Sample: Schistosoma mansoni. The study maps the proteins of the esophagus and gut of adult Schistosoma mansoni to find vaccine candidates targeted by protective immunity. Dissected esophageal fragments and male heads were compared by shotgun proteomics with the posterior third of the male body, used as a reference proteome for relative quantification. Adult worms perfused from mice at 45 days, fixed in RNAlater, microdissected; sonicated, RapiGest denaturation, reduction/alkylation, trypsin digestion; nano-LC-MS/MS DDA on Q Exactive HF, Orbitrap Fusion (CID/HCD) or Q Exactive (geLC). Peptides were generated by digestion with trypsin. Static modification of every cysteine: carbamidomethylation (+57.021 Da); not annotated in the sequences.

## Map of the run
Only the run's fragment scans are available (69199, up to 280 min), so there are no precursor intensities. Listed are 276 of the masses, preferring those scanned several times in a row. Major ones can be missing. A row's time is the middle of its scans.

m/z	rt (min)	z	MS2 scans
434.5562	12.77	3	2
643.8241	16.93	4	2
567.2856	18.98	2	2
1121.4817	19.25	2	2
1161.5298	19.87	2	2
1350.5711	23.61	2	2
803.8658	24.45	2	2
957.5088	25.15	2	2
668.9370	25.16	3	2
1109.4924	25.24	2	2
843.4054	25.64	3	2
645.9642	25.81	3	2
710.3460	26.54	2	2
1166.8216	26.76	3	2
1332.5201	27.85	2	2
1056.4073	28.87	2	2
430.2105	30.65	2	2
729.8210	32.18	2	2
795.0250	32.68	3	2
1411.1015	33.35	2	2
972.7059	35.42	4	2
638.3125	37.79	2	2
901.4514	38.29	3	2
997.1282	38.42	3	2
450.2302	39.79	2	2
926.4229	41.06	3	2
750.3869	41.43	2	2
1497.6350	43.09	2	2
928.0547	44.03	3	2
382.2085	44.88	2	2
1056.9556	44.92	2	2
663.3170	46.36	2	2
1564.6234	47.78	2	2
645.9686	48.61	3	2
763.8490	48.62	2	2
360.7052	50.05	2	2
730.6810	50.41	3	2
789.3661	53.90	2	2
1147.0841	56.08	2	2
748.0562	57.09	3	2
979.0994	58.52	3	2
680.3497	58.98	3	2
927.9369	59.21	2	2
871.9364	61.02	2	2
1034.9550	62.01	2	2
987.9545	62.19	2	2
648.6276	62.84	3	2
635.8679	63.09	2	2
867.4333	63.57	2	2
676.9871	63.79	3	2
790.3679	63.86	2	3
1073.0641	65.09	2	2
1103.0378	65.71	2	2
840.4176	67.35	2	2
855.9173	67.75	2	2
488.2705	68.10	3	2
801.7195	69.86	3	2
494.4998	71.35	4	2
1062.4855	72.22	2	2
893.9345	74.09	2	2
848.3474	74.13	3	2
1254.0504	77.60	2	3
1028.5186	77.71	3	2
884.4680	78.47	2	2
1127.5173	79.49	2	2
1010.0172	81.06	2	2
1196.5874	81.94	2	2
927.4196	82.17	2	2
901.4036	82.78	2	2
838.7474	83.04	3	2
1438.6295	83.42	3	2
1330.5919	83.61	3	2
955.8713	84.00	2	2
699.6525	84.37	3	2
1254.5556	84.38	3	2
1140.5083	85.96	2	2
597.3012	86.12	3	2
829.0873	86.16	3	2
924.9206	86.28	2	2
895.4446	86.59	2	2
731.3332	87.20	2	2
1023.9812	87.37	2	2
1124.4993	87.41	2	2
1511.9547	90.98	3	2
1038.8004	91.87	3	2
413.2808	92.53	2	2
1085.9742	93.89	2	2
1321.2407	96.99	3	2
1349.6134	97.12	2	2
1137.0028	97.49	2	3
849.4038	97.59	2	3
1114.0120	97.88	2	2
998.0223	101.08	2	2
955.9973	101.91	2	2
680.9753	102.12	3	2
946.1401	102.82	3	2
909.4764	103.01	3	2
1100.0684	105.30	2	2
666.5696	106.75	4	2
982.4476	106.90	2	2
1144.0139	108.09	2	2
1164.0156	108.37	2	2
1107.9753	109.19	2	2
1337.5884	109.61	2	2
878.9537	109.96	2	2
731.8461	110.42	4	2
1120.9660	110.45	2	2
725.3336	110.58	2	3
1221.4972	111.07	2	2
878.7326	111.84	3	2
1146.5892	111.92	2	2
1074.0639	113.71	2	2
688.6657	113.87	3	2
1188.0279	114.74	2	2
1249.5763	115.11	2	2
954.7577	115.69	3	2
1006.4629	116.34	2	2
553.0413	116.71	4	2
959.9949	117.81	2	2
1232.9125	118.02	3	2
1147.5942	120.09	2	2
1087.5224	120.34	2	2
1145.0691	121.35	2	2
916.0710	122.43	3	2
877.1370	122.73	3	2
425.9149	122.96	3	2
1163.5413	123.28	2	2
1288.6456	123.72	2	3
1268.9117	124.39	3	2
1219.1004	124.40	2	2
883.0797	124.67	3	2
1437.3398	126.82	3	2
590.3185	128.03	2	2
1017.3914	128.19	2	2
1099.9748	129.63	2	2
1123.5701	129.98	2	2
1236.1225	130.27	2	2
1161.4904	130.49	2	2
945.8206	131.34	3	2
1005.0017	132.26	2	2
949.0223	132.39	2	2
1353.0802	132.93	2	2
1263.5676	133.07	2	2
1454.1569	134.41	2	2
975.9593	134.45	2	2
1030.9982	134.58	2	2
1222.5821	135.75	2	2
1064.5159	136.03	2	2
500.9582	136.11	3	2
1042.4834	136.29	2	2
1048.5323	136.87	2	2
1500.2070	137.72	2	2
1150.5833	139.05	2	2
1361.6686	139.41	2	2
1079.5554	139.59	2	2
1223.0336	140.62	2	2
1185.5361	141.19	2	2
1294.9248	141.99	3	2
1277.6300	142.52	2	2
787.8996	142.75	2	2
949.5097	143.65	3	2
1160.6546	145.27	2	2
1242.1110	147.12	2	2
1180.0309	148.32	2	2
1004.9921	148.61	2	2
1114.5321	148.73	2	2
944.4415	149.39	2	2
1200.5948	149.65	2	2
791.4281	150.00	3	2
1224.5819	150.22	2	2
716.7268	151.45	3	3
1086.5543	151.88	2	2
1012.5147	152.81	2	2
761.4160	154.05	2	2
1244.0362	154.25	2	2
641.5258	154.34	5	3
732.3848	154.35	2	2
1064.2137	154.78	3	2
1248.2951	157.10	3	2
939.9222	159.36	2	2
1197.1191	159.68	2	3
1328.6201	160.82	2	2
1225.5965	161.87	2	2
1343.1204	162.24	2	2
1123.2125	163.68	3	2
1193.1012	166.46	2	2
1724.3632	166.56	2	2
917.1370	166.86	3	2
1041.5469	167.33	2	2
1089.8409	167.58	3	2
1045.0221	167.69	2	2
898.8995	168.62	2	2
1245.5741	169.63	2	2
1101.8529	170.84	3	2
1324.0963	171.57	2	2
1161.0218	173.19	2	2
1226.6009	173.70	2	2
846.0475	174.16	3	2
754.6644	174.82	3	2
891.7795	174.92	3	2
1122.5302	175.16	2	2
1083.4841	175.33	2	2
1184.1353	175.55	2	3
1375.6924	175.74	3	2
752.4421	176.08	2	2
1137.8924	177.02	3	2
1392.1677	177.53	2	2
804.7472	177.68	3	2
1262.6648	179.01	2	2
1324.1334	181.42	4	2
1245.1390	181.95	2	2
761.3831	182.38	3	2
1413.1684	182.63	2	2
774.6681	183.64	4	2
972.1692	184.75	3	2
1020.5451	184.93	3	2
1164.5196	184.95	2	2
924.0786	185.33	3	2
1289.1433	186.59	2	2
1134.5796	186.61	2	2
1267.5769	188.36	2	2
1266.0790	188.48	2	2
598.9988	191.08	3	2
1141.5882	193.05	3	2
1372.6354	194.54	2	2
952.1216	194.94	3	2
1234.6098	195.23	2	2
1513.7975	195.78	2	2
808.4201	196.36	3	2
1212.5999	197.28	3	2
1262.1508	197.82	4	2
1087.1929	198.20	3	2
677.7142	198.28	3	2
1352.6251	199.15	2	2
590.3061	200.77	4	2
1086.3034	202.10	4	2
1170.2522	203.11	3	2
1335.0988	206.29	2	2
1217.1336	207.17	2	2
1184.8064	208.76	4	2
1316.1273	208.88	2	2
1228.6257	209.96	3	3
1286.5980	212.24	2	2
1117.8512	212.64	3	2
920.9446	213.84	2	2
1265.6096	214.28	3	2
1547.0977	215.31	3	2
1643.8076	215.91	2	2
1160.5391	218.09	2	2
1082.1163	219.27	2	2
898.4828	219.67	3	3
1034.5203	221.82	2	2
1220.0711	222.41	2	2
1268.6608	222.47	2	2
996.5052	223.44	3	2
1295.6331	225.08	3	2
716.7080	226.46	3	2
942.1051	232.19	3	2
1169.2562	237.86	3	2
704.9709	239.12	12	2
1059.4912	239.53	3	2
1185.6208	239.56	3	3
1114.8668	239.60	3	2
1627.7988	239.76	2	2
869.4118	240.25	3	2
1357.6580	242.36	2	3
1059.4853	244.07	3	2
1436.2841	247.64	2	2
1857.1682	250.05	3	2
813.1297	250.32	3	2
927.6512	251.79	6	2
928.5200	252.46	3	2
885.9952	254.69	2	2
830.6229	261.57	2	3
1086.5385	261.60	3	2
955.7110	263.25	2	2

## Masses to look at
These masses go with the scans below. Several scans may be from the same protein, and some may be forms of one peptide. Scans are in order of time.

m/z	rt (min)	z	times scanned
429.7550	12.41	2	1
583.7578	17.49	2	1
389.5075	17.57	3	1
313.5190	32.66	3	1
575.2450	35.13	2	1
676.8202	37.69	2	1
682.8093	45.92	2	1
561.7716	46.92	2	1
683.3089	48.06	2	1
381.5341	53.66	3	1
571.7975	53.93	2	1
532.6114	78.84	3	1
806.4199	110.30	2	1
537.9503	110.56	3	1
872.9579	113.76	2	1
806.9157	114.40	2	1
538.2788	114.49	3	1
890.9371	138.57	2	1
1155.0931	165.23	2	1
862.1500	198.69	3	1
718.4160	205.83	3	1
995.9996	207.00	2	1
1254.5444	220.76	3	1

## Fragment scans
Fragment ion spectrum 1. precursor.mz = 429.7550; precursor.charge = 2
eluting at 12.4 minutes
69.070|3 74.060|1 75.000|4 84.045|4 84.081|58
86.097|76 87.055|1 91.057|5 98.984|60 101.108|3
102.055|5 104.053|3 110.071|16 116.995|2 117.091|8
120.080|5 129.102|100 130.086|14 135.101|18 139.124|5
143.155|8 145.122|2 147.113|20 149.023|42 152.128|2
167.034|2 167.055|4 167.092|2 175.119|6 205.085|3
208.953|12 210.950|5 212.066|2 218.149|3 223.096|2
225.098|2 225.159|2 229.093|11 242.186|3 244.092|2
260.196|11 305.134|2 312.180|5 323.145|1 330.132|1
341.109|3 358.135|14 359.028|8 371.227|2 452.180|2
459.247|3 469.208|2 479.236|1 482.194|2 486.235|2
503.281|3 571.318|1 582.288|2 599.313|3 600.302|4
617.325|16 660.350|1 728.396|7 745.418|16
Candidate: IKNNELK [98%]
Protein: Fimbrin, putative (A0A3Q0KEJ8)
Peak identities: imm(E-H2O) at 84.045, imm(K-NH3) at 84.081, imm(L/I) at 86.097, imm(N) at 87.055, imm(K) at 101.108, imm(E) at 102.055, y(1)-H2O+ at 129.102, y(1)-NH3+ at 130.086, y(1)+ at 147.113, b(2)-NH3+ at 225.159, b(2)+ at 242.186, y(2)+ at 260.196, NNE internal at 358.135, y(3)-H2O+ at 371.227, y(4)+ at 503.281, a(5)+ at 571.318, b(5)-NH3+ at 582.288, b(5)+ at 599.313, y(5)-NH3+ at 600.302, y(5)+ at 617.325, y(6)-NH3+ at 728.396, y(6)+ at 745.418

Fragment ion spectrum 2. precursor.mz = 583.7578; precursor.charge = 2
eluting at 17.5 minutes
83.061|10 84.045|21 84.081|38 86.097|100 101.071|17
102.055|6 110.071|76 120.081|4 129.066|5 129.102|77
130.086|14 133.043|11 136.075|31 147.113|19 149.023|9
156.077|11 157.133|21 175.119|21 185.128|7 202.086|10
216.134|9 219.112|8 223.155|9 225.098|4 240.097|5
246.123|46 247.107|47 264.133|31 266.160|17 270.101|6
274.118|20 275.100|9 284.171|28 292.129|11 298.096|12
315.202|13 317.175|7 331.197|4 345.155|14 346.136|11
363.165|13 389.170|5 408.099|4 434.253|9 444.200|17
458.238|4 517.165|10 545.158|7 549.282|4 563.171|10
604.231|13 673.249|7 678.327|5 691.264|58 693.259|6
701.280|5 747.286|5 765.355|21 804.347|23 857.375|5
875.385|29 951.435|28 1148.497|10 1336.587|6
Candidate: QYAISCCHK [99%]
Protein: Fimbrin, putative (A0A3Q0KEJ8)
Peak identities: imm(Q-NH3) at 84.045, imm(K-NH3) at 84.081, imm(L/I) at 86.097, a(1)+ at 101.071, imm(H) at 110.071, y(1)-H2O+ at 129.102, y(1)-NH3+ at 130.086, imm(C(cam)) at 133.043, imm(Y) at 136.075, y(1)+ at 147.113, AI-CO internal at 157.133, AI internal at 185.128, a(2)+ at 264.133, y(2)-H2O+ at 266.160, CH-CO internal at 270.101, b(2)-H2O+ at 274.118, b(2)-NH3+ at 275.100, y(2)+ at 284.171, b(2)+ at 292.129, CH internal at 298.096, b(3)-H2O+ at 345.155, y(5)++ at 346.136, b(3)+ at 363.165, SCC internal at 408.099, y(3)+ at 444.200, b(4)-H2O+ at 458.238, SCCH internal at 545.158, y(4)+ at 604.231, y(5)-H2O+ at 673.249, y(5)+ at 691.264, y(6)+ at 804.347, y(7)-H2O+ at 857.375, y(7)+ at 875.385

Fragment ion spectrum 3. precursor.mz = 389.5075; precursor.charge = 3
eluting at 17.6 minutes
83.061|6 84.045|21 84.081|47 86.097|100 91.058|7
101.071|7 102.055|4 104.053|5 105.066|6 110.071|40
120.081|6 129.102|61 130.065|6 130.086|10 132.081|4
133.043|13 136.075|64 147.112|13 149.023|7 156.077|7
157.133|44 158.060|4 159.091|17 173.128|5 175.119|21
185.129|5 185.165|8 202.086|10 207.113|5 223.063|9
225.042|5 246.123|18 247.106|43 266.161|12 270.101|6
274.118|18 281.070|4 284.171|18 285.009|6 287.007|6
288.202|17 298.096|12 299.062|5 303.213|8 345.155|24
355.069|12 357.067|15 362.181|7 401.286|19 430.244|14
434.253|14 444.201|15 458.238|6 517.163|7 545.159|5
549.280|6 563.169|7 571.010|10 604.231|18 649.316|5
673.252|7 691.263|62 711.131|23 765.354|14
The same neutral mass as scan 2, at another charge and at about the same time. The peaks in common include that scan's y(1)+, y(2)+, y(3)+, y(4)+ and y(5)+.
Candidate: QYAISCCHK [99%]
Protein: Fimbrin, putative (A0A3Q0KEJ8)
Peak identities: imm(Q-NH3) at 84.045, imm(K-NH3) at 84.081, imm(L/I) at 86.097, a(1)+ at 101.071, imm(H) at 110.071, y(1)-H2O+ at 129.102, y(1)-NH3+ at 130.086, imm(C(cam)) at 133.043, imm(Y) at 136.075, y(1)+ at 147.112, y(2)-H2O+ at 266.161, b(2)-H2O+ at 274.118, y(2)+ at 284.171, b(3)-H2O+ at 345.155, y(3)+ at 444.201, b(4)-H2O+ at 458.238, SCCH internal at 545.159, y(4)+ at 604.231, y(5)-H2O+ at 673.252, y(5)+ at 691.263

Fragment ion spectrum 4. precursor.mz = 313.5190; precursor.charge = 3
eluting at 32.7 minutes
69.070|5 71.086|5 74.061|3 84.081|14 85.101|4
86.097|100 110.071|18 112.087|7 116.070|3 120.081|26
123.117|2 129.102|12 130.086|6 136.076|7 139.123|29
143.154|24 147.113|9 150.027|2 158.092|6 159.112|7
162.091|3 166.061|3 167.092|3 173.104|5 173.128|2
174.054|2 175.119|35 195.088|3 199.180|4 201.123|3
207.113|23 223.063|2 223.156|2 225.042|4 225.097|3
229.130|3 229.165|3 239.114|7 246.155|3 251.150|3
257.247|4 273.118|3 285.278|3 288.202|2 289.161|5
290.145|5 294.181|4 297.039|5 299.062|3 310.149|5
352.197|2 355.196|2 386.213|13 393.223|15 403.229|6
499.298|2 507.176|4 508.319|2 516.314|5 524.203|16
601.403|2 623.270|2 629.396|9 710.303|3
Candidate: ATHLLLDR [99%]
Protein: NADH dehydrogenase [ubiquinone] 1 alpha subcomplex assembly factor 3 (G4VCG3)
Peak identities: imm(T) at 74.061, imm(L/I) at 86.097, imm(H) at 110.071, imm(R-NH3) at 112.087, y(1)-NH3+ at 158.092, y(1)+ at 175.119, y(2)-NH3+ at 273.118, y(2)+ at 290.145, b(3)+ at 310.149, THL internal at 352.197, y(3)+ at 403.229, y(4)+ at 516.314, y(5)+ at 629.396

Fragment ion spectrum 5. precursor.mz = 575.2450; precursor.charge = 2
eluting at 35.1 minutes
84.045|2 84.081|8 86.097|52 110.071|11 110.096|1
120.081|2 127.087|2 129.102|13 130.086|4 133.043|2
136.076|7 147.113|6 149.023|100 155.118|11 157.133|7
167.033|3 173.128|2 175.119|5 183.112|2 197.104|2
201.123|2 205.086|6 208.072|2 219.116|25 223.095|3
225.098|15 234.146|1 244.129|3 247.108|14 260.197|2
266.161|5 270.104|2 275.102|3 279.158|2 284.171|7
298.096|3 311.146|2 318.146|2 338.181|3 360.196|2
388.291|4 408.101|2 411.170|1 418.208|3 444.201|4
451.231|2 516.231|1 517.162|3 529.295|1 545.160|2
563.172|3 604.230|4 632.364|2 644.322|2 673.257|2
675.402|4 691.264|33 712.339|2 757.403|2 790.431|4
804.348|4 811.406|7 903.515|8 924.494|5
Compared with scan 3, the neutral mass is about 17.03 Da lighter. The peaks in common include that scan's y(1)+, y(2)+, y(3)+, y(4)+ and y(5)+.
Candidate: (-17.03)-QYAISCCHK [99%]
Protein: Fimbrin, putative (A0A3Q0KEJ8)
Peak identities: a(1)+ at 84.045, imm(K-NH3) at 84.081, imm(L/I) at 86.097, imm(H) at 110.071, y(1)-H2O+ at 129.102, y(1)-NH3+ at 130.086, imm(C(cam)) at 133.043, imm(Y) at 136.076, y(1)+ at 147.113, a(2)+ at 247.108, y(2)-H2O+ at 266.161, b(2)+ at 275.102, y(2)+ at 284.171, a(3)+ at 318.146, SCC internal at 408.101, y(3)+ at 444.201, SCCH internal at 545.160, y(4)+ at 604.230, y(5)-H2O+ at 673.257, y(5)+ at 691.264, y(6)+ at 804.348

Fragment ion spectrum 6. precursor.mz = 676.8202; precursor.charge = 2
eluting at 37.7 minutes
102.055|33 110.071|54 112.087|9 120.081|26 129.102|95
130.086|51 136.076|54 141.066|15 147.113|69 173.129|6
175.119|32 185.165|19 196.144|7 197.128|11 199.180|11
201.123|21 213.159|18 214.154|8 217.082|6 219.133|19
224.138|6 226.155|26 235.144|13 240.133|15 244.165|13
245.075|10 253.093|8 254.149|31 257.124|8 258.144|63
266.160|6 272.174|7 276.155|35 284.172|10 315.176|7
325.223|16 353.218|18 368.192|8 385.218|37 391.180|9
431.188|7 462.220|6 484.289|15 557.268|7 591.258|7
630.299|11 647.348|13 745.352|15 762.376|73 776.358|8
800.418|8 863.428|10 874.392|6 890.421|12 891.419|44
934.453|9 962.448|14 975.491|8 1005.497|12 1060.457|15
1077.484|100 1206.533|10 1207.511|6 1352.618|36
Candidate: RLDVYDEADEK [99%]
Protein: NADH dehydrogenase [ubiquinone] 1 alpha subcomplex assembly factor 3 (G4VCG3)
Peak identities: imm(E) at 102.055, imm(R-NH3) at 112.087, y(1)-H2O+ at 129.102, y(1)-NH3+ at 130.086, imm(Y) at 136.076, y(1)+ at 147.113, DE-CO internal at 217.082, DE internal at 245.075, y(2)-H2O+ at 258.144, y(2)+ at 276.155, b(5)-H2O++ at 315.176, b(3)-NH3+ at 368.192, b(3)+ at 385.218, y(3)+ at 391.180, y(4)+ at 462.220, b(4)+ at 484.289, y(5)+ at 591.258, b(5)+ at 647.348, b(6)-NH3+ at 745.352, b(6)+ at 762.376, a(7)+ at 863.428, b(7)-NH3+ at 874.392, b(7)+ at 891.419, b(8)+ at 962.448, b(9)-NH3+ at 1060.457, b(9)+ at 1077.484, b(10)+ at 1206.533

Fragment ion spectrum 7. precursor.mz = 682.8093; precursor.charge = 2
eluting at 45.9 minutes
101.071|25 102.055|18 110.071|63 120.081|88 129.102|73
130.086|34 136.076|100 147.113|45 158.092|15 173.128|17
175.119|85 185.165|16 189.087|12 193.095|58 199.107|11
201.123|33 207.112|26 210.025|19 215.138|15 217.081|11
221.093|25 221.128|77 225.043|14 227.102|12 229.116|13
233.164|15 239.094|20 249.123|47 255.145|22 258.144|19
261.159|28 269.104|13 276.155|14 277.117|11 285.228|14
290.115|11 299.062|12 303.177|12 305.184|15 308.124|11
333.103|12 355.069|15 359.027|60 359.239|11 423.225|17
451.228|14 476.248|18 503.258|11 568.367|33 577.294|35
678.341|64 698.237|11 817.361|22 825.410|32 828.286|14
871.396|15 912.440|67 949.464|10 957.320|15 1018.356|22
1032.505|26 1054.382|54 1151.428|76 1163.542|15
Candidate: HMM(+15.99)AFIDQEAR [90%]
Protein: Vacuolar ATP synthase subunit e, putative (G4M0F7)
Peak identities: imm(Q) at 101.071, imm(E) at 102.055, imm(H) at 110.071, imm(F) at 120.081, y(1)-NH3+ at 158.092, y(1)+ at 175.119, b(2)+ at 269.104, y(4)+ at 503.258, y(8)+ at 949.464, y(9)-CH4SO+ at 1032.505

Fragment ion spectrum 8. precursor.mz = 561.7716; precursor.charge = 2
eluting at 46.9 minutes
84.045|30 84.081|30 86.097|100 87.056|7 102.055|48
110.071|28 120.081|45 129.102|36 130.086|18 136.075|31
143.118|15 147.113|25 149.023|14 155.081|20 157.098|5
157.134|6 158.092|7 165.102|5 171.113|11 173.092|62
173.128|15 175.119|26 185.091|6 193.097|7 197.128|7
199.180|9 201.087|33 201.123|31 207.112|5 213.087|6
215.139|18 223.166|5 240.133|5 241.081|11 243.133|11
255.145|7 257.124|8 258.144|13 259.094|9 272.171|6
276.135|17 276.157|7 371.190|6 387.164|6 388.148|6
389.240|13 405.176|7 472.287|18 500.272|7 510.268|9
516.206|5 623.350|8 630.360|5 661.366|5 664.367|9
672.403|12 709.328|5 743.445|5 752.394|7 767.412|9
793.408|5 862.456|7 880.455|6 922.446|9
Candidate: AEEEFQIEK [99%]
Protein: Vacuolar ATP synthase subunit e, putative (G4M0F7)
Peak identities: imm(E-H2O) at 84.045, imm(K-NH3) at 84.081, imm(L/I) at 86.097, imm(E) at 102.055, imm(F) at 120.081, y(1)-H2O+ at 129.102, y(1)-NH3+ at 130.086, y(1)+ at 147.113, a(2)+ at 173.092, b(2)+ at 201.087, y(2)-H2O+ at 258.144, y(2)+ at 276.157, QIE internal at 371.190, EFQ-H2O internal at 387.164, y(3)+ at 389.240, EFQ internal at 405.176, y(4)-NH3+ at 500.272, y(5)+ at 664.367, y(6)+ at 793.408, y(7)+ at 922.446

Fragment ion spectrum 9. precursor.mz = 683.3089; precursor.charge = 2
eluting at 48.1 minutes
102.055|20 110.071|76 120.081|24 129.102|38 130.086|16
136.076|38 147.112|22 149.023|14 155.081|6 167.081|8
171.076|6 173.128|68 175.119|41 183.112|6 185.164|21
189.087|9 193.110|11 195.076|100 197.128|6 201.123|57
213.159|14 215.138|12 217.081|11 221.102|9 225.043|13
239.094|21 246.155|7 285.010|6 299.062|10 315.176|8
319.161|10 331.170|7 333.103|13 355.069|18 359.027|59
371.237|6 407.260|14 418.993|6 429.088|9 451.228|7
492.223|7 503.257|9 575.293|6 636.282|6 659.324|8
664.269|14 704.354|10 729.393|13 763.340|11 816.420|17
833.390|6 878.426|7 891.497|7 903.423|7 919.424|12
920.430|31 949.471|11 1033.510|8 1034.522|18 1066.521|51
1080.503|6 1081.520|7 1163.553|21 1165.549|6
Candidate: HM(+15.99)MAFIDQEAR isolated at M+1 [55%] or HMM(+15.99)AFIDQEAR isolated at M+1 [20%] or another sequence or form [25%]
Protein: Vacuolar ATP synthase subunit e, putative (G4M0F7), if the peptide is right
Peak identities, taking the likeliest candidate: imm(E) at 102.055, imm(H) at 110.071, imm(F) at 120.081, y(1)+ at 175.119, b(2)-CH4SO+ at 221.102, y(2)+ at 246.155, y(4)+ at 503.257, y(7)+ at 878.426, y(8)+ at 949.471, y(9)+ at 1080.503, y(10)-CH4SO+ at 1163.553

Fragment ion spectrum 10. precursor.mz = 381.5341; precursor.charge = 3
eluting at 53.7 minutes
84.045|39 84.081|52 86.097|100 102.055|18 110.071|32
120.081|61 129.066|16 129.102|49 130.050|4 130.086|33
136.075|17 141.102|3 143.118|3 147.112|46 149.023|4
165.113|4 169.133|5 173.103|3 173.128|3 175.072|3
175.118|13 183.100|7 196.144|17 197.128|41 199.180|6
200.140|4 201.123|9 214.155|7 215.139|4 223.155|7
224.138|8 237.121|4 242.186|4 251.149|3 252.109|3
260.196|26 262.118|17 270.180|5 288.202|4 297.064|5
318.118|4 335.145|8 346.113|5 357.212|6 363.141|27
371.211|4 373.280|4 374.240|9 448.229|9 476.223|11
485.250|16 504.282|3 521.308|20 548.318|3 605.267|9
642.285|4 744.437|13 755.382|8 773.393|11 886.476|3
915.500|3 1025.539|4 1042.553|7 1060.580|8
Candidate: ENHIEM(+15.99)LLK [90%]
Protein: Vacuolar ATP synthase subunit e, putative (G4M0F7)
Peak identities: imm(E-H2O) at 84.045, imm(K-NH3) at 84.081, imm(L/I) at 86.097, a(1)+ at 102.055, imm(H) at 110.071, y(1)-H2O+ at 129.102, y(1)-NH3+ at 130.086, y(1)+ at 147.112, y(2)-H2O+ at 242.186, y(2)+ at 260.196, b(3)-H2O+ at 363.141, y(3)+ at 373.280, b(4)-H2O+ at 476.223, b(5)-H2O+ at 605.267, y(6)-H2O+ at 744.437

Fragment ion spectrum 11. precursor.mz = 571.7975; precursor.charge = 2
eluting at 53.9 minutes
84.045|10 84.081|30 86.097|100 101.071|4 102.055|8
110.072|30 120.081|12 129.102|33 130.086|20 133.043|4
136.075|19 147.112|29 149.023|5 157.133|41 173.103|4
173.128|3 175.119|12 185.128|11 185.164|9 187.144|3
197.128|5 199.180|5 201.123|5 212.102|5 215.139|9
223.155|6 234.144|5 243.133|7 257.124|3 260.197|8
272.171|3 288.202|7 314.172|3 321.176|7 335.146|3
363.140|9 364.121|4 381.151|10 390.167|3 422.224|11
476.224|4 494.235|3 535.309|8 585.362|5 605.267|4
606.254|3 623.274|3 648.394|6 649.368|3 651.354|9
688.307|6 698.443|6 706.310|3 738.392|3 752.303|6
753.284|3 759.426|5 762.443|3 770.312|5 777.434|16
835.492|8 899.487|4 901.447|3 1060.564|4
Candidate: ENHIEM(+15.99)LLK [99%]
Protein: Vacuolar ATP synthase subunit e, putative (G4M0F7)
Peak identities: imm(E-H2O) at 84.045, imm(K-NH3) at 84.081, imm(L/I) at 86.097, a(1)+ at 102.055, imm(H) at 110.072, y(1)-H2O+ at 129.102, y(1)-NH3+ at 130.086, y(1)+ at 147.112, IE-CO internal at 215.139, IE internal at 243.133, y(2)+ at 260.197, b(3)-H2O+ at 363.140, b(3)-NH3+ at 364.121, b(3)+ at 381.151, IEM(+15.99) internal at 390.167, b(4)-H2O+ at 476.224, b(4)+ at 494.235, y(5)-CH4SO+ at 585.362, b(5)-H2O+ at 605.267, b(5)-NH3+ at 606.254, b(5)+ at 623.274, y(6)-CH4SO+ at 698.443, b(6)-CH4SO+ at 706.310, b(6)-H2O+ at 752.303, b(6)-NH3+ at 753.284, y(6)+ at 762.443, b(6)+ at 770.312

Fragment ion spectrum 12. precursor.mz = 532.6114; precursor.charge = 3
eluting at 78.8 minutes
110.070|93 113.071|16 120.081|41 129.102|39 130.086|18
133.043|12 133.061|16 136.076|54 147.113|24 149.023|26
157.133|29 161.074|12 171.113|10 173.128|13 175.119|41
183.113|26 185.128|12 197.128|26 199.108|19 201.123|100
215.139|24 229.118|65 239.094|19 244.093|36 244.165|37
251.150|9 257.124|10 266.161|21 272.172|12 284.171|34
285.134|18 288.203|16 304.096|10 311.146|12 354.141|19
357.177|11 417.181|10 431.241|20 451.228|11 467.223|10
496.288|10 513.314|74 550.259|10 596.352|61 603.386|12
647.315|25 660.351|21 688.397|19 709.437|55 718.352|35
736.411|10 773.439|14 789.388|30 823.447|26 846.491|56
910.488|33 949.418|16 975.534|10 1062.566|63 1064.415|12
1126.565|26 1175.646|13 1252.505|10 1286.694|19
Candidate: LDQISEHLM(+15.99)PQLR [99%]
Protein: Vacuolar ATP synthase subunit e, putative (G4M0F7)
Peak identities: imm(H) at 110.070, y(1)+ at 175.119, a(2)+ at 201.123, b(2)+ at 229.118, y(2)+ at 288.203, SEH internal at 354.141, b(3)+ at 357.177, ISEH internal at 467.223, y(4)-NH3+ at 496.288, y(4)+ at 513.314, y(5)-CH4SO+ at 596.352, y(5)+ at 660.351, y(6)-CH4SO+ at 709.437, y(6)+ at 773.439, y(7)-CH4SO+ at 846.491, y(7)+ at 910.488, y(8)-CH4SO+ at 975.534, y(9)-CH4SO+ at 1062.566, y(9)+ at 1126.565, y(10)-CH4SO+ at 1175.646
Apparently also in the isolation window: VEIGMDCAASEFHK (3+, m/z 531.91): y(1)+ at 147.113, y(2)+ at 284.171, y(3)+ at 431.241, y(5)+ at 647.315, y(6)+ at 718.352, y(7)+ at 789.388, y(8)+ at 949.418, y(11)+ at 1252.505

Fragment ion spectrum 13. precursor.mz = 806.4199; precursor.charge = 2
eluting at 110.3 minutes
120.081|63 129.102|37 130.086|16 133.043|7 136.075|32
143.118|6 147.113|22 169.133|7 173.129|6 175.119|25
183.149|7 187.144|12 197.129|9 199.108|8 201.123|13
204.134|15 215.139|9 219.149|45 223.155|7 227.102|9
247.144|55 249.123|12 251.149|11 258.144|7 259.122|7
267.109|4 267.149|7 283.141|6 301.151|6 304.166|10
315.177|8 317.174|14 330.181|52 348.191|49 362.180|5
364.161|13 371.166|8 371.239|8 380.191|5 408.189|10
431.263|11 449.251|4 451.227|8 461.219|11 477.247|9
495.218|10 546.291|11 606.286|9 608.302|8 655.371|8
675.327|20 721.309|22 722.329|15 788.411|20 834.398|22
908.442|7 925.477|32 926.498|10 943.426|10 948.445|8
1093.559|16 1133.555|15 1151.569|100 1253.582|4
Candidate: VFTLPEHLEDLNGK [99%]
Protein: Fimbrin, putative (A0A3Q0KEJ8)
Peak identities: imm(F) at 120.081, y(1)-H2O+ at 129.102, y(1)-NH3+ at 130.086, y(1)+ at 147.113, TL-CO internal at 187.144, TL-H2O internal at 197.129, PE-CO internal at 199.108, y(2)+ at 204.134, TL internal at 215.139, a(2)+ at 219.149, HL-CO internal at 223.155, PE internal at 227.102, b(2)+ at 247.144, FT internal at 249.123, HL internal at 251.149, EH internal at 267.109, y(3)-NH3+ at 301.151, b(3)-H2O+ at 330.181, b(3)+ at 348.191, EHL-H2O internal at 362.180, PEH internal at 364.161, EHL internal at 380.191, y(4)+ at 431.263, LPEH internal at 477.247, HLED internal at 495.218, y(5)+ at 546.291, PEHLE internal at 606.286, y(6)+ at 675.327, PEHLED internal at 721.309, y(7)+ at 788.411, y(8)-NH3+ at 908.442, y(8)+ at 925.477, y(10)-H2O+ at 1133.555, y(10)+ at 1151.569

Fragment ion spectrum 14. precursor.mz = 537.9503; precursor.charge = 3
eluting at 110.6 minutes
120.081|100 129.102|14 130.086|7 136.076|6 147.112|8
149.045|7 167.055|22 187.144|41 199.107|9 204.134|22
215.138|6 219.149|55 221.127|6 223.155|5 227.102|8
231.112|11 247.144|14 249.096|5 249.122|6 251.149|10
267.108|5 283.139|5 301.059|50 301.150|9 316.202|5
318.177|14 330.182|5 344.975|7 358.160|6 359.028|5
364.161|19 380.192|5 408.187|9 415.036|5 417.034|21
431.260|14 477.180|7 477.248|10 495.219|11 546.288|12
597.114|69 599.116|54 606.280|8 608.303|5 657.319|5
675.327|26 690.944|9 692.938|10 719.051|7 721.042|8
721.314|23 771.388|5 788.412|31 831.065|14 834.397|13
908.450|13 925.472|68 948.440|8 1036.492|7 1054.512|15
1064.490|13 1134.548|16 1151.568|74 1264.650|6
Same neutral mass as scan 13, in a different charge state and at about the same time. Recurring here: that scan's y(1)+, y(2)+, y(4)+, y(5)+, y(6)+, y(7)+, y(8)+ and y(10)+.
Candidate: VFTLPEHLEDLNGK [99%]
Protein: Fimbrin, putative (A0A3Q0KEJ8)
Peak identities: imm(F) at 120.081, y(1)-H2O+ at 129.102, y(1)-NH3+ at 130.086, y(1)+ at 147.112, TL-CO internal at 187.144, PE-CO internal at 199.107, y(2)+ at 204.134, TL internal at 215.138, a(2)+ at 219.149, FT-CO internal at 221.127, HL-CO internal at 223.155, PE internal at 227.102, FT-H2O internal at 231.112, b(2)+ at 247.144, EH-H2O internal at 249.096, FT internal at 249.122, HL internal at 251.149, EH internal at 267.108, y(3)-NH3+ at 301.150, y(3)+ at 318.177, b(3)-H2O+ at 330.182, LED internal at 358.160, PEH internal at 364.161, EHL internal at 380.192, y(4)+ at 431.260, LPEH internal at 477.248, HLED internal at 495.219, y(5)+ at 546.288, y(6)-H2O+ at 657.319, y(6)+ at 675.327, PEHLED internal at 721.314, y(7)-NH3+ at 771.388, y(7)+ at 788.412, y(8)-NH3+ at 908.450, y(8)+ at 925.472, y(9)+ at 1054.512, y(10)-NH3+ at 1134.548, y(10)+ at 1151.568, y(11)+ at 1264.650

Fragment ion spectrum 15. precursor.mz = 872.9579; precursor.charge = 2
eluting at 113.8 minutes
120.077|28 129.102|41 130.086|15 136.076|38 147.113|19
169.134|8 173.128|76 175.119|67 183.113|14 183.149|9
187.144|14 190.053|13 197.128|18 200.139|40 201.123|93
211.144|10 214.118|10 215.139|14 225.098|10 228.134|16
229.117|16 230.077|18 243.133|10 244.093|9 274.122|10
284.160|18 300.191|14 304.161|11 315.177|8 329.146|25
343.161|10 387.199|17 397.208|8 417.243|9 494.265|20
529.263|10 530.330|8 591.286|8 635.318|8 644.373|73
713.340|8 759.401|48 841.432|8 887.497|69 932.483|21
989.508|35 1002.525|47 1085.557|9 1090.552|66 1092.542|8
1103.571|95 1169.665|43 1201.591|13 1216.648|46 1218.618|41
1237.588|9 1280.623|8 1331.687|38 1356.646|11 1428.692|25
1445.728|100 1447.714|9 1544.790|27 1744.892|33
Candidate: no reliable match

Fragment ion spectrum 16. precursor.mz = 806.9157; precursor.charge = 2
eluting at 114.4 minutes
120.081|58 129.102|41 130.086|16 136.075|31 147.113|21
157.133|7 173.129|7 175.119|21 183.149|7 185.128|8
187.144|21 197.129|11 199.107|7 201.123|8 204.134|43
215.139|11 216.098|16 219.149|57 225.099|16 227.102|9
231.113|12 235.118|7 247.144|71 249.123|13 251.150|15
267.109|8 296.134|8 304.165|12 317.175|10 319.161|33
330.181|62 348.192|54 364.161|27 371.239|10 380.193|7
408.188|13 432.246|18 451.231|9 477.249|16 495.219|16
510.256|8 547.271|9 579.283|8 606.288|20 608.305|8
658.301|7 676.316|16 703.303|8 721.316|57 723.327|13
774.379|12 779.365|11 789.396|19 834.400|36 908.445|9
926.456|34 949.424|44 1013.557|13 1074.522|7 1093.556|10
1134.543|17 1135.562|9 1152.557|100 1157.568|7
Compared with scan 14, the neutral mass is about 0.99 Da heavier. Recurring here: scan 14's b(2)+, y(1)+ and y(2)+. Moved by the same mass: that scan's y(3)+ to 319.161, y(4)+ to 432.246, y(5)+ to 547.271, y(6)+ to 676.316, y(7)+ to 789.396.
Candidate: VFTLPEHLEDLN(+0.98)GK [99%]
Protein: Fimbrin, putative (A0A3Q0KEJ8)
Peak identities: imm(F) at 120.081, y(1)-H2O+ at 129.102, y(1)-NH3+ at 130.086, y(1)+ at 147.113, TL-CO internal at 187.144, TL-H2O internal at 197.129, PE-CO internal at 199.107, y(2)+ at 204.134, TL internal at 215.139, a(2)+ at 219.149, PE internal at 227.102, FT-H2O internal at 231.113, b(2)+ at 247.144, FT internal at 249.123, HL internal at 251.150, EH internal at 267.109, y(3)+ at 319.161, b(3)-H2O+ at 330.181, b(3)+ at 348.192, PEH internal at 364.161, EHL internal at 380.193, y(4)+ at 432.246, LPEH internal at 477.249, HLED internal at 495.219, y(5)+ at 547.271, PEHLE internal at 606.288, y(6)-H2O+ at 658.301, y(6)+ at 676.316, PEHLED internal at 721.316, y(7)+ at 789.396, y(8)-H2O+ at 908.445, y(8)+ at 926.456, y(10)-H2O+ at 1134.543, y(10)+ at 1152.557

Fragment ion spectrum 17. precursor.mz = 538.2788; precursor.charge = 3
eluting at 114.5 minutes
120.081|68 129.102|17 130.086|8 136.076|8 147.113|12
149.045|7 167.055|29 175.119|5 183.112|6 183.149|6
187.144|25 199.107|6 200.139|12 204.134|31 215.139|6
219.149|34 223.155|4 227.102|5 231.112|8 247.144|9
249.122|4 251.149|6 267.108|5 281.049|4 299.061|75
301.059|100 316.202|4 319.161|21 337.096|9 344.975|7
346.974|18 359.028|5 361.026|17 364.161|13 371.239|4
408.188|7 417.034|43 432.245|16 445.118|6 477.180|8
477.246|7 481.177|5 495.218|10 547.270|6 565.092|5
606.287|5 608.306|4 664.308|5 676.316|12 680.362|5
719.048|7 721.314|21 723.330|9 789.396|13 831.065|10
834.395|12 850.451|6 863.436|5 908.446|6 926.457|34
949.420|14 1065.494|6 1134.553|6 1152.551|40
The same neutral mass as scan 16, at another charge and at about the same time. The peaks in common include that scan's y(2)+, y(3)+, y(4)+, y(5)+, y(6)+, y(7)+, y(8)+ and y(10)+.
Candidate: VFTLPEHLEDLN(+0.98)GK [99%]
Protein: Fimbrin, putative (A0A3Q0KEJ8)
Peak identities: imm(F) at 120.081, y(1)-H2O+ at 129.102, y(1)-NH3+ at 130.086, y(1)+ at 147.113, y(2)+ at 204.134, a(2)+ at 219.149, b(2)+ at 247.144, y(3)+ at 319.161, PEH internal at 364.161, y(4)+ at 432.245, LPEH internal at 477.246, HLED internal at 495.218, y(5)+ at 547.270, PEHLE internal at 606.287, y(6)+ at 676.316, PEHLED internal at 721.314, y(7)+ at 789.396, y(8)-H2O+ at 908.446, y(8)+ at 926.457, y(10)+ at 1152.551

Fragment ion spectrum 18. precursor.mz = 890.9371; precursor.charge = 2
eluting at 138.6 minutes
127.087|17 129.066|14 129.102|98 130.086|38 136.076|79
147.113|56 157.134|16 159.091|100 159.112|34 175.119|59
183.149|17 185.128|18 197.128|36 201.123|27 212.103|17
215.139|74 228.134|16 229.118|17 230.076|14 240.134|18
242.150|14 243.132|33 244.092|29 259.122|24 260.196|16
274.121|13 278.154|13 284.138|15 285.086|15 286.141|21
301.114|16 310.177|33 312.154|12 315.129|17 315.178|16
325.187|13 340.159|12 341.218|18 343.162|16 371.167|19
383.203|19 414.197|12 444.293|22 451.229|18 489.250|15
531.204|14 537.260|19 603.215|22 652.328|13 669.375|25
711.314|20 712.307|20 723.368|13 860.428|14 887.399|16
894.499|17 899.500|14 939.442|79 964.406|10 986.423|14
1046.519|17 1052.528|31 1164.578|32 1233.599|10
Candidate: none found

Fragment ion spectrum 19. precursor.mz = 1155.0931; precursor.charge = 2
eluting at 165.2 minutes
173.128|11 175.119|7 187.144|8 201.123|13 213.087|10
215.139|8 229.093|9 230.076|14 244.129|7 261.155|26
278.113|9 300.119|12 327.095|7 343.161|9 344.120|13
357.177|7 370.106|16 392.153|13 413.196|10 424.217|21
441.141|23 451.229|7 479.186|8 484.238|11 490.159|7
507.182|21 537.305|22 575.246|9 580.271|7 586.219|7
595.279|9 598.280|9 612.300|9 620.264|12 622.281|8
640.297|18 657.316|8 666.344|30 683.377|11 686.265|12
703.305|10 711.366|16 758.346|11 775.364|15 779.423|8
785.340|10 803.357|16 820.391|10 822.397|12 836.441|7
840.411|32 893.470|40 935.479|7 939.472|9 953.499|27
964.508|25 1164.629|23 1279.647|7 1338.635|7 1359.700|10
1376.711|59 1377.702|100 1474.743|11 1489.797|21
Candidate: VTIDNNYLPDSLAGGIELYNK [90%]
Protein: Vacuolar ATP synthase subunit e, putative (G4M0F7)
Peak identities: a(2)+ at 173.128, b(2)+ at 201.123, y(2)-NH3+ at 244.129, y(2)+ at 261.155, PDS internal at 300.119, IDN internal at 343.161, DNN internal at 344.120, GGIE internal at 357.177, NNY internal at 392.153, y(3)+ at 424.217, PDSLA internal at 484.238, DNNY internal at 507.182, y(4)+ at 537.305, b(6)-NH3+ at 640.297, b(6)+ at 657.316, y(5)+ at 666.344, y(6)+ at 779.423, b(7)-NH3+ at 803.357, b(7)+ at 820.391, y(7)+ at 836.441, y(8)+ at 893.470, y(9)+ at 964.508, y(11)+ at 1164.629, y(12)+ at 1279.647, y(13)-NH3+ at 1359.700, y(13)+ at 1376.711, y(14)+ at 1489.797

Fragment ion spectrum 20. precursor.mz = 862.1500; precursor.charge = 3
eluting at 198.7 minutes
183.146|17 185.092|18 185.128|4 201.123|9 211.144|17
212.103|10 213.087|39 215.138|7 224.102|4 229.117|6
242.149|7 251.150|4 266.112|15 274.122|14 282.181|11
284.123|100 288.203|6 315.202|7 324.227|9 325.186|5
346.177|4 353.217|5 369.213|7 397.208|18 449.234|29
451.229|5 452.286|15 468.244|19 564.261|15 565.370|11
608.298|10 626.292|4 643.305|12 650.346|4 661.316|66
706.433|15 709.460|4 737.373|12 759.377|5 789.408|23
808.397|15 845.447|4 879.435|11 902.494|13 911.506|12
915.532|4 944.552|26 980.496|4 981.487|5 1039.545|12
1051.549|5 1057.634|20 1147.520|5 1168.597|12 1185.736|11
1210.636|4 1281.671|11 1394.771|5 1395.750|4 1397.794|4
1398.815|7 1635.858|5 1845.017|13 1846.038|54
Candidate: DPALATGIPILQLLEHIKPN(+0.98)STNK [95%]
Protein: Fimbrin, putative (A0A3Q0KEJ8)
Peak identities: a(2)+ at 185.092, AL internal at 185.128, IP internal at 211.144, b(2)+ at 213.087, LQ internal at 242.149, HI internal at 251.150, b(3)-H2O+ at 266.112, y(5)-NH3++ at 274.122, PAL internal at 282.181, b(3)+ at 284.123, IPI internal at 324.227, PALA internal at 353.217, a(4)+ at 369.213, b(4)+ at 397.208, y(4)+ at 449.234, PILQ internal at 452.286, b(5)+ at 468.244, y(5)+ at 564.261, PILQL internal at 565.370, b(7)-H2O+ at 608.298, y(6)-H2O+ at 643.305, y(6)+ at 661.316, y(7)+ at 789.408, y(8)+ at 902.494, y(9)+ at 1039.545, y(10)+ at 1168.597, y(11)+ at 1281.671, y(12)+ at 1394.771, y(16)+ at 1846.038

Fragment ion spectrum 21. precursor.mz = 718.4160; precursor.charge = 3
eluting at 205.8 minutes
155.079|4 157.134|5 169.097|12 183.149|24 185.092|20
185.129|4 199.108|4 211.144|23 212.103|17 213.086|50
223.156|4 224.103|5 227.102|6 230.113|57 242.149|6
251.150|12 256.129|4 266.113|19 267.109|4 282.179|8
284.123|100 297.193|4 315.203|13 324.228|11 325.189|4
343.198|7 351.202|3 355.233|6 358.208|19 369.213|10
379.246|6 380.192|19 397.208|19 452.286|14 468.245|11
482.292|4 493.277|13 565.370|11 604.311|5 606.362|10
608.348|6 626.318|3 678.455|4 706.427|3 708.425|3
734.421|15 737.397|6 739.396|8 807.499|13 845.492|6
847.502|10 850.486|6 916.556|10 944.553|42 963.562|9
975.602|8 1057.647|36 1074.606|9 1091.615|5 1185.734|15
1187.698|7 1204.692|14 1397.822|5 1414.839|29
Compared with scan 20, this peptide measures about 431.20 Da lighter. Shared peaks include that scan's b(2)+, b(3)+, b(4)+ and b(5)+. Moved by the same mass: scan 20's y(6)+ to 230.113 (y(2)+ here), y(7)+ to 358.208 (y(3)+ here), y(9)+ to 608.348 (y(5)+ here), y(10)+ to 737.397 (y(6)+ here), y(11)+ to 850.486 (y(7)+ here).
Candidate: DPALATGIPILQLLEHIKPN [99%]
Protein: Fimbrin, putative (A0A3Q0KEJ8)
Peak identities: AL-CO internal at 157.134, PA internal at 169.097, IP-CO internal at 183.149, a(2)+ at 185.092, AL internal at 185.129, IP internal at 211.144, y(2)-H2O+ at 212.103, b(2)+ at 213.086, HI-CO internal at 223.156, y(2)+ at 230.113, LQ internal at 242.149, HI internal at 251.150, a(3)+ at 256.129, b(3)-H2O+ at 266.113, EH internal at 267.109, PAL internal at 282.179, b(3)+ at 284.123, IPI internal at 324.228, LATG internal at 343.198, ILQ internal at 355.233, y(3)+ at 358.208, a(4)+ at 369.213, HIK internal at 379.246, LEH internal at 380.192, b(4)+ at 397.208, PILQ internal at 452.286, b(5)+ at 468.245, LLEH internal at 493.277, PILQL internal at 565.370, y(5)+ at 608.348, b(7)+ at 626.318, PILQLL internal at 678.455, y(6)+ at 737.397, b(8)+ at 739.396, y(7)+ at 850.486, y(8)+ at 963.562, y(9)-NH3+ at 1074.606, y(9)+ at 1091.615, y(10)+ at 1204.692, y(12)-NH3+ at 1397.822, y(12)+ at 1414.839

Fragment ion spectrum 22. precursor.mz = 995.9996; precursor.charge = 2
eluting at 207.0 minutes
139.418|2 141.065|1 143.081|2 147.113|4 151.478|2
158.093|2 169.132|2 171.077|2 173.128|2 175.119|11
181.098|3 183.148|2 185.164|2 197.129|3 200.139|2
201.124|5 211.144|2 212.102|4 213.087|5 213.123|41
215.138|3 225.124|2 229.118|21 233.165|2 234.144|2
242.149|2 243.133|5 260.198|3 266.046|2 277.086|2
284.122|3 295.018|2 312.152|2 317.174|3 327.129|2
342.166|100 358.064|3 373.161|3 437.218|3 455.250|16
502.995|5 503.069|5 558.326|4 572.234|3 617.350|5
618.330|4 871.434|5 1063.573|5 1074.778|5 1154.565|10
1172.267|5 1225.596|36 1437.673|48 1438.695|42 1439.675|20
Candidate: (+42.01)-AVELVPDAPWYFGEISR [99%]
Protein: Adapter molecule crk, putative (A0A3Q0KBD2)
Peak identities: y(1)-NH3+ at 158.093, VP-CO internal at 169.132, IS-CO internal at 173.128, y(1)+ at 175.119, VP internal at 197.129, IS internal at 201.124, PD internal at 213.087, b(2)+ at 213.123, EL-CO internal at 215.138, EL-H2O internal at 225.124, VE internal at 229.118, EL internal at 243.133, PDA internal at 284.122, b(3)+ at 342.166, b(4)+ at 455.250, y(7)+ at 871.434, y(9)+ at 1154.565, y(10)+ at 1225.596, y(12)+ at 1437.673

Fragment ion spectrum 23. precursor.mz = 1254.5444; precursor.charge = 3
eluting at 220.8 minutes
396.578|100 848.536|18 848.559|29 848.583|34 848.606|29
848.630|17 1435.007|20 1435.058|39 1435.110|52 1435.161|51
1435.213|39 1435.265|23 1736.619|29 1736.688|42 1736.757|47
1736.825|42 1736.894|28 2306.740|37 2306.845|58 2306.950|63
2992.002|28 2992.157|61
Candidate: unknown

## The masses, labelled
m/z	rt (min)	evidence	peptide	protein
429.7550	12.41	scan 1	IKNNELK	Fimbrin, putative (A0A3Q0KEJ8)
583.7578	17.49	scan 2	QYAISCCHK	Fimbrin, putative (A0A3Q0KEJ8)
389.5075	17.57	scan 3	QYAISCCHK	Fimbrin, putative (A0A3Q0KEJ8)
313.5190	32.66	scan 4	ATHLLLDR	NADH dehydrogenase [ubiquinone] 1 alpha subcomplex assembly factor 3 (G4VCG3)
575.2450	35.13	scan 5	(-17.03)-QYAISCCHK	Fimbrin, putative (A0A3Q0KEJ8)
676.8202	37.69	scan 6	RLDVYDEADEK	NADH dehydrogenase [ubiquinone] 1 alpha subcomplex assembly factor 3 (G4VCG3)
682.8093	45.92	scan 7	HMM(+15.99)AFIDQEAR	Vacuolar ATP synthase subunit e, putative (G4M0F7)
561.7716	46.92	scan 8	AEEEFQIEK	Vacuolar ATP synthase subunit e, putative (G4M0F7)
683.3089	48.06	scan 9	HM(+15.99)MAFIDQEAR isolated at M+1 (uncertain)	Vacuolar ATP synthase subunit e, putative (G4M0F7), if the peptide is right
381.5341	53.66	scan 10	ENHIEM(+15.99)LLK	Vacuolar ATP synthase subunit e, putative (G4M0F7)
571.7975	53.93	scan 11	ENHIEM(+15.99)LLK	Vacuolar ATP synthase subunit e, putative (G4M0F7)
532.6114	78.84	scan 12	LDQISEHLM(+15.99)PQLR	Vacuolar ATP synthase subunit e, putative (G4M0F7)
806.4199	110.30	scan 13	VFTLPEHLEDLNGK	Fimbrin, putative (A0A3Q0KEJ8)
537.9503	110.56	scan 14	VFTLPEHLEDLNGK	Fimbrin, putative (A0A3Q0KEJ8)
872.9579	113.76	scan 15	unknown	-
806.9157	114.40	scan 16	VFTLPEHLEDLN(+0.98)GK	Fimbrin, putative (A0A3Q0KEJ8)
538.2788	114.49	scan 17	VFTLPEHLEDLN(+0.98)GK	Fimbrin, putative (A0A3Q0KEJ8)
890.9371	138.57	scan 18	unknown	-
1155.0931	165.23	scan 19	VTIDNNYLPDSLAGGIELYNK	Vacuolar ATP synthase subunit e, putative (G4M0F7)
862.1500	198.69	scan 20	DPALATGIPILQLLEHIKPN(+0.98)STNK	Fimbrin, putative (A0A3Q0KEJ8)
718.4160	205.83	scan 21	DPALATGIPILQLLEHIKPN	Fimbrin, putative (A0A3Q0KEJ8)
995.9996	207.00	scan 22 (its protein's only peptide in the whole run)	(+42.01)-AVELVPDAPWYFGEISR	Adapter molecule crk, putative (A0A3Q0KBD2) (rests on one peptide)
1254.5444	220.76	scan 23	unknown	-

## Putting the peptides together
- Scans 1, 2, 3, 5, 13, 14, 16, 17, 20 and 21: 5 peptides of Fimbrin, putative (A0A3Q0KEJ8). These scans cover residues 540-563, 578-586, 591-604 and 631-637 of its 651 residues.
- Scans 4 and 6: 2 peptides of NADH dehydrogenase [ubiquinone] 1 alpha subcomplex assembly factor 3 (G4VCG3). These scans cover residues 167-185 of its 239 residues.
- Scans 7, 8, 10, 11, 12 and 19: 5 peptides of Vacuolar ATP synthase subunit e, putative (G4M0F7). These scans cover residues 14-24, 34-42, 88-96, 165-185 and 199-211 of its 225 residues. Scan 9 may belong here too.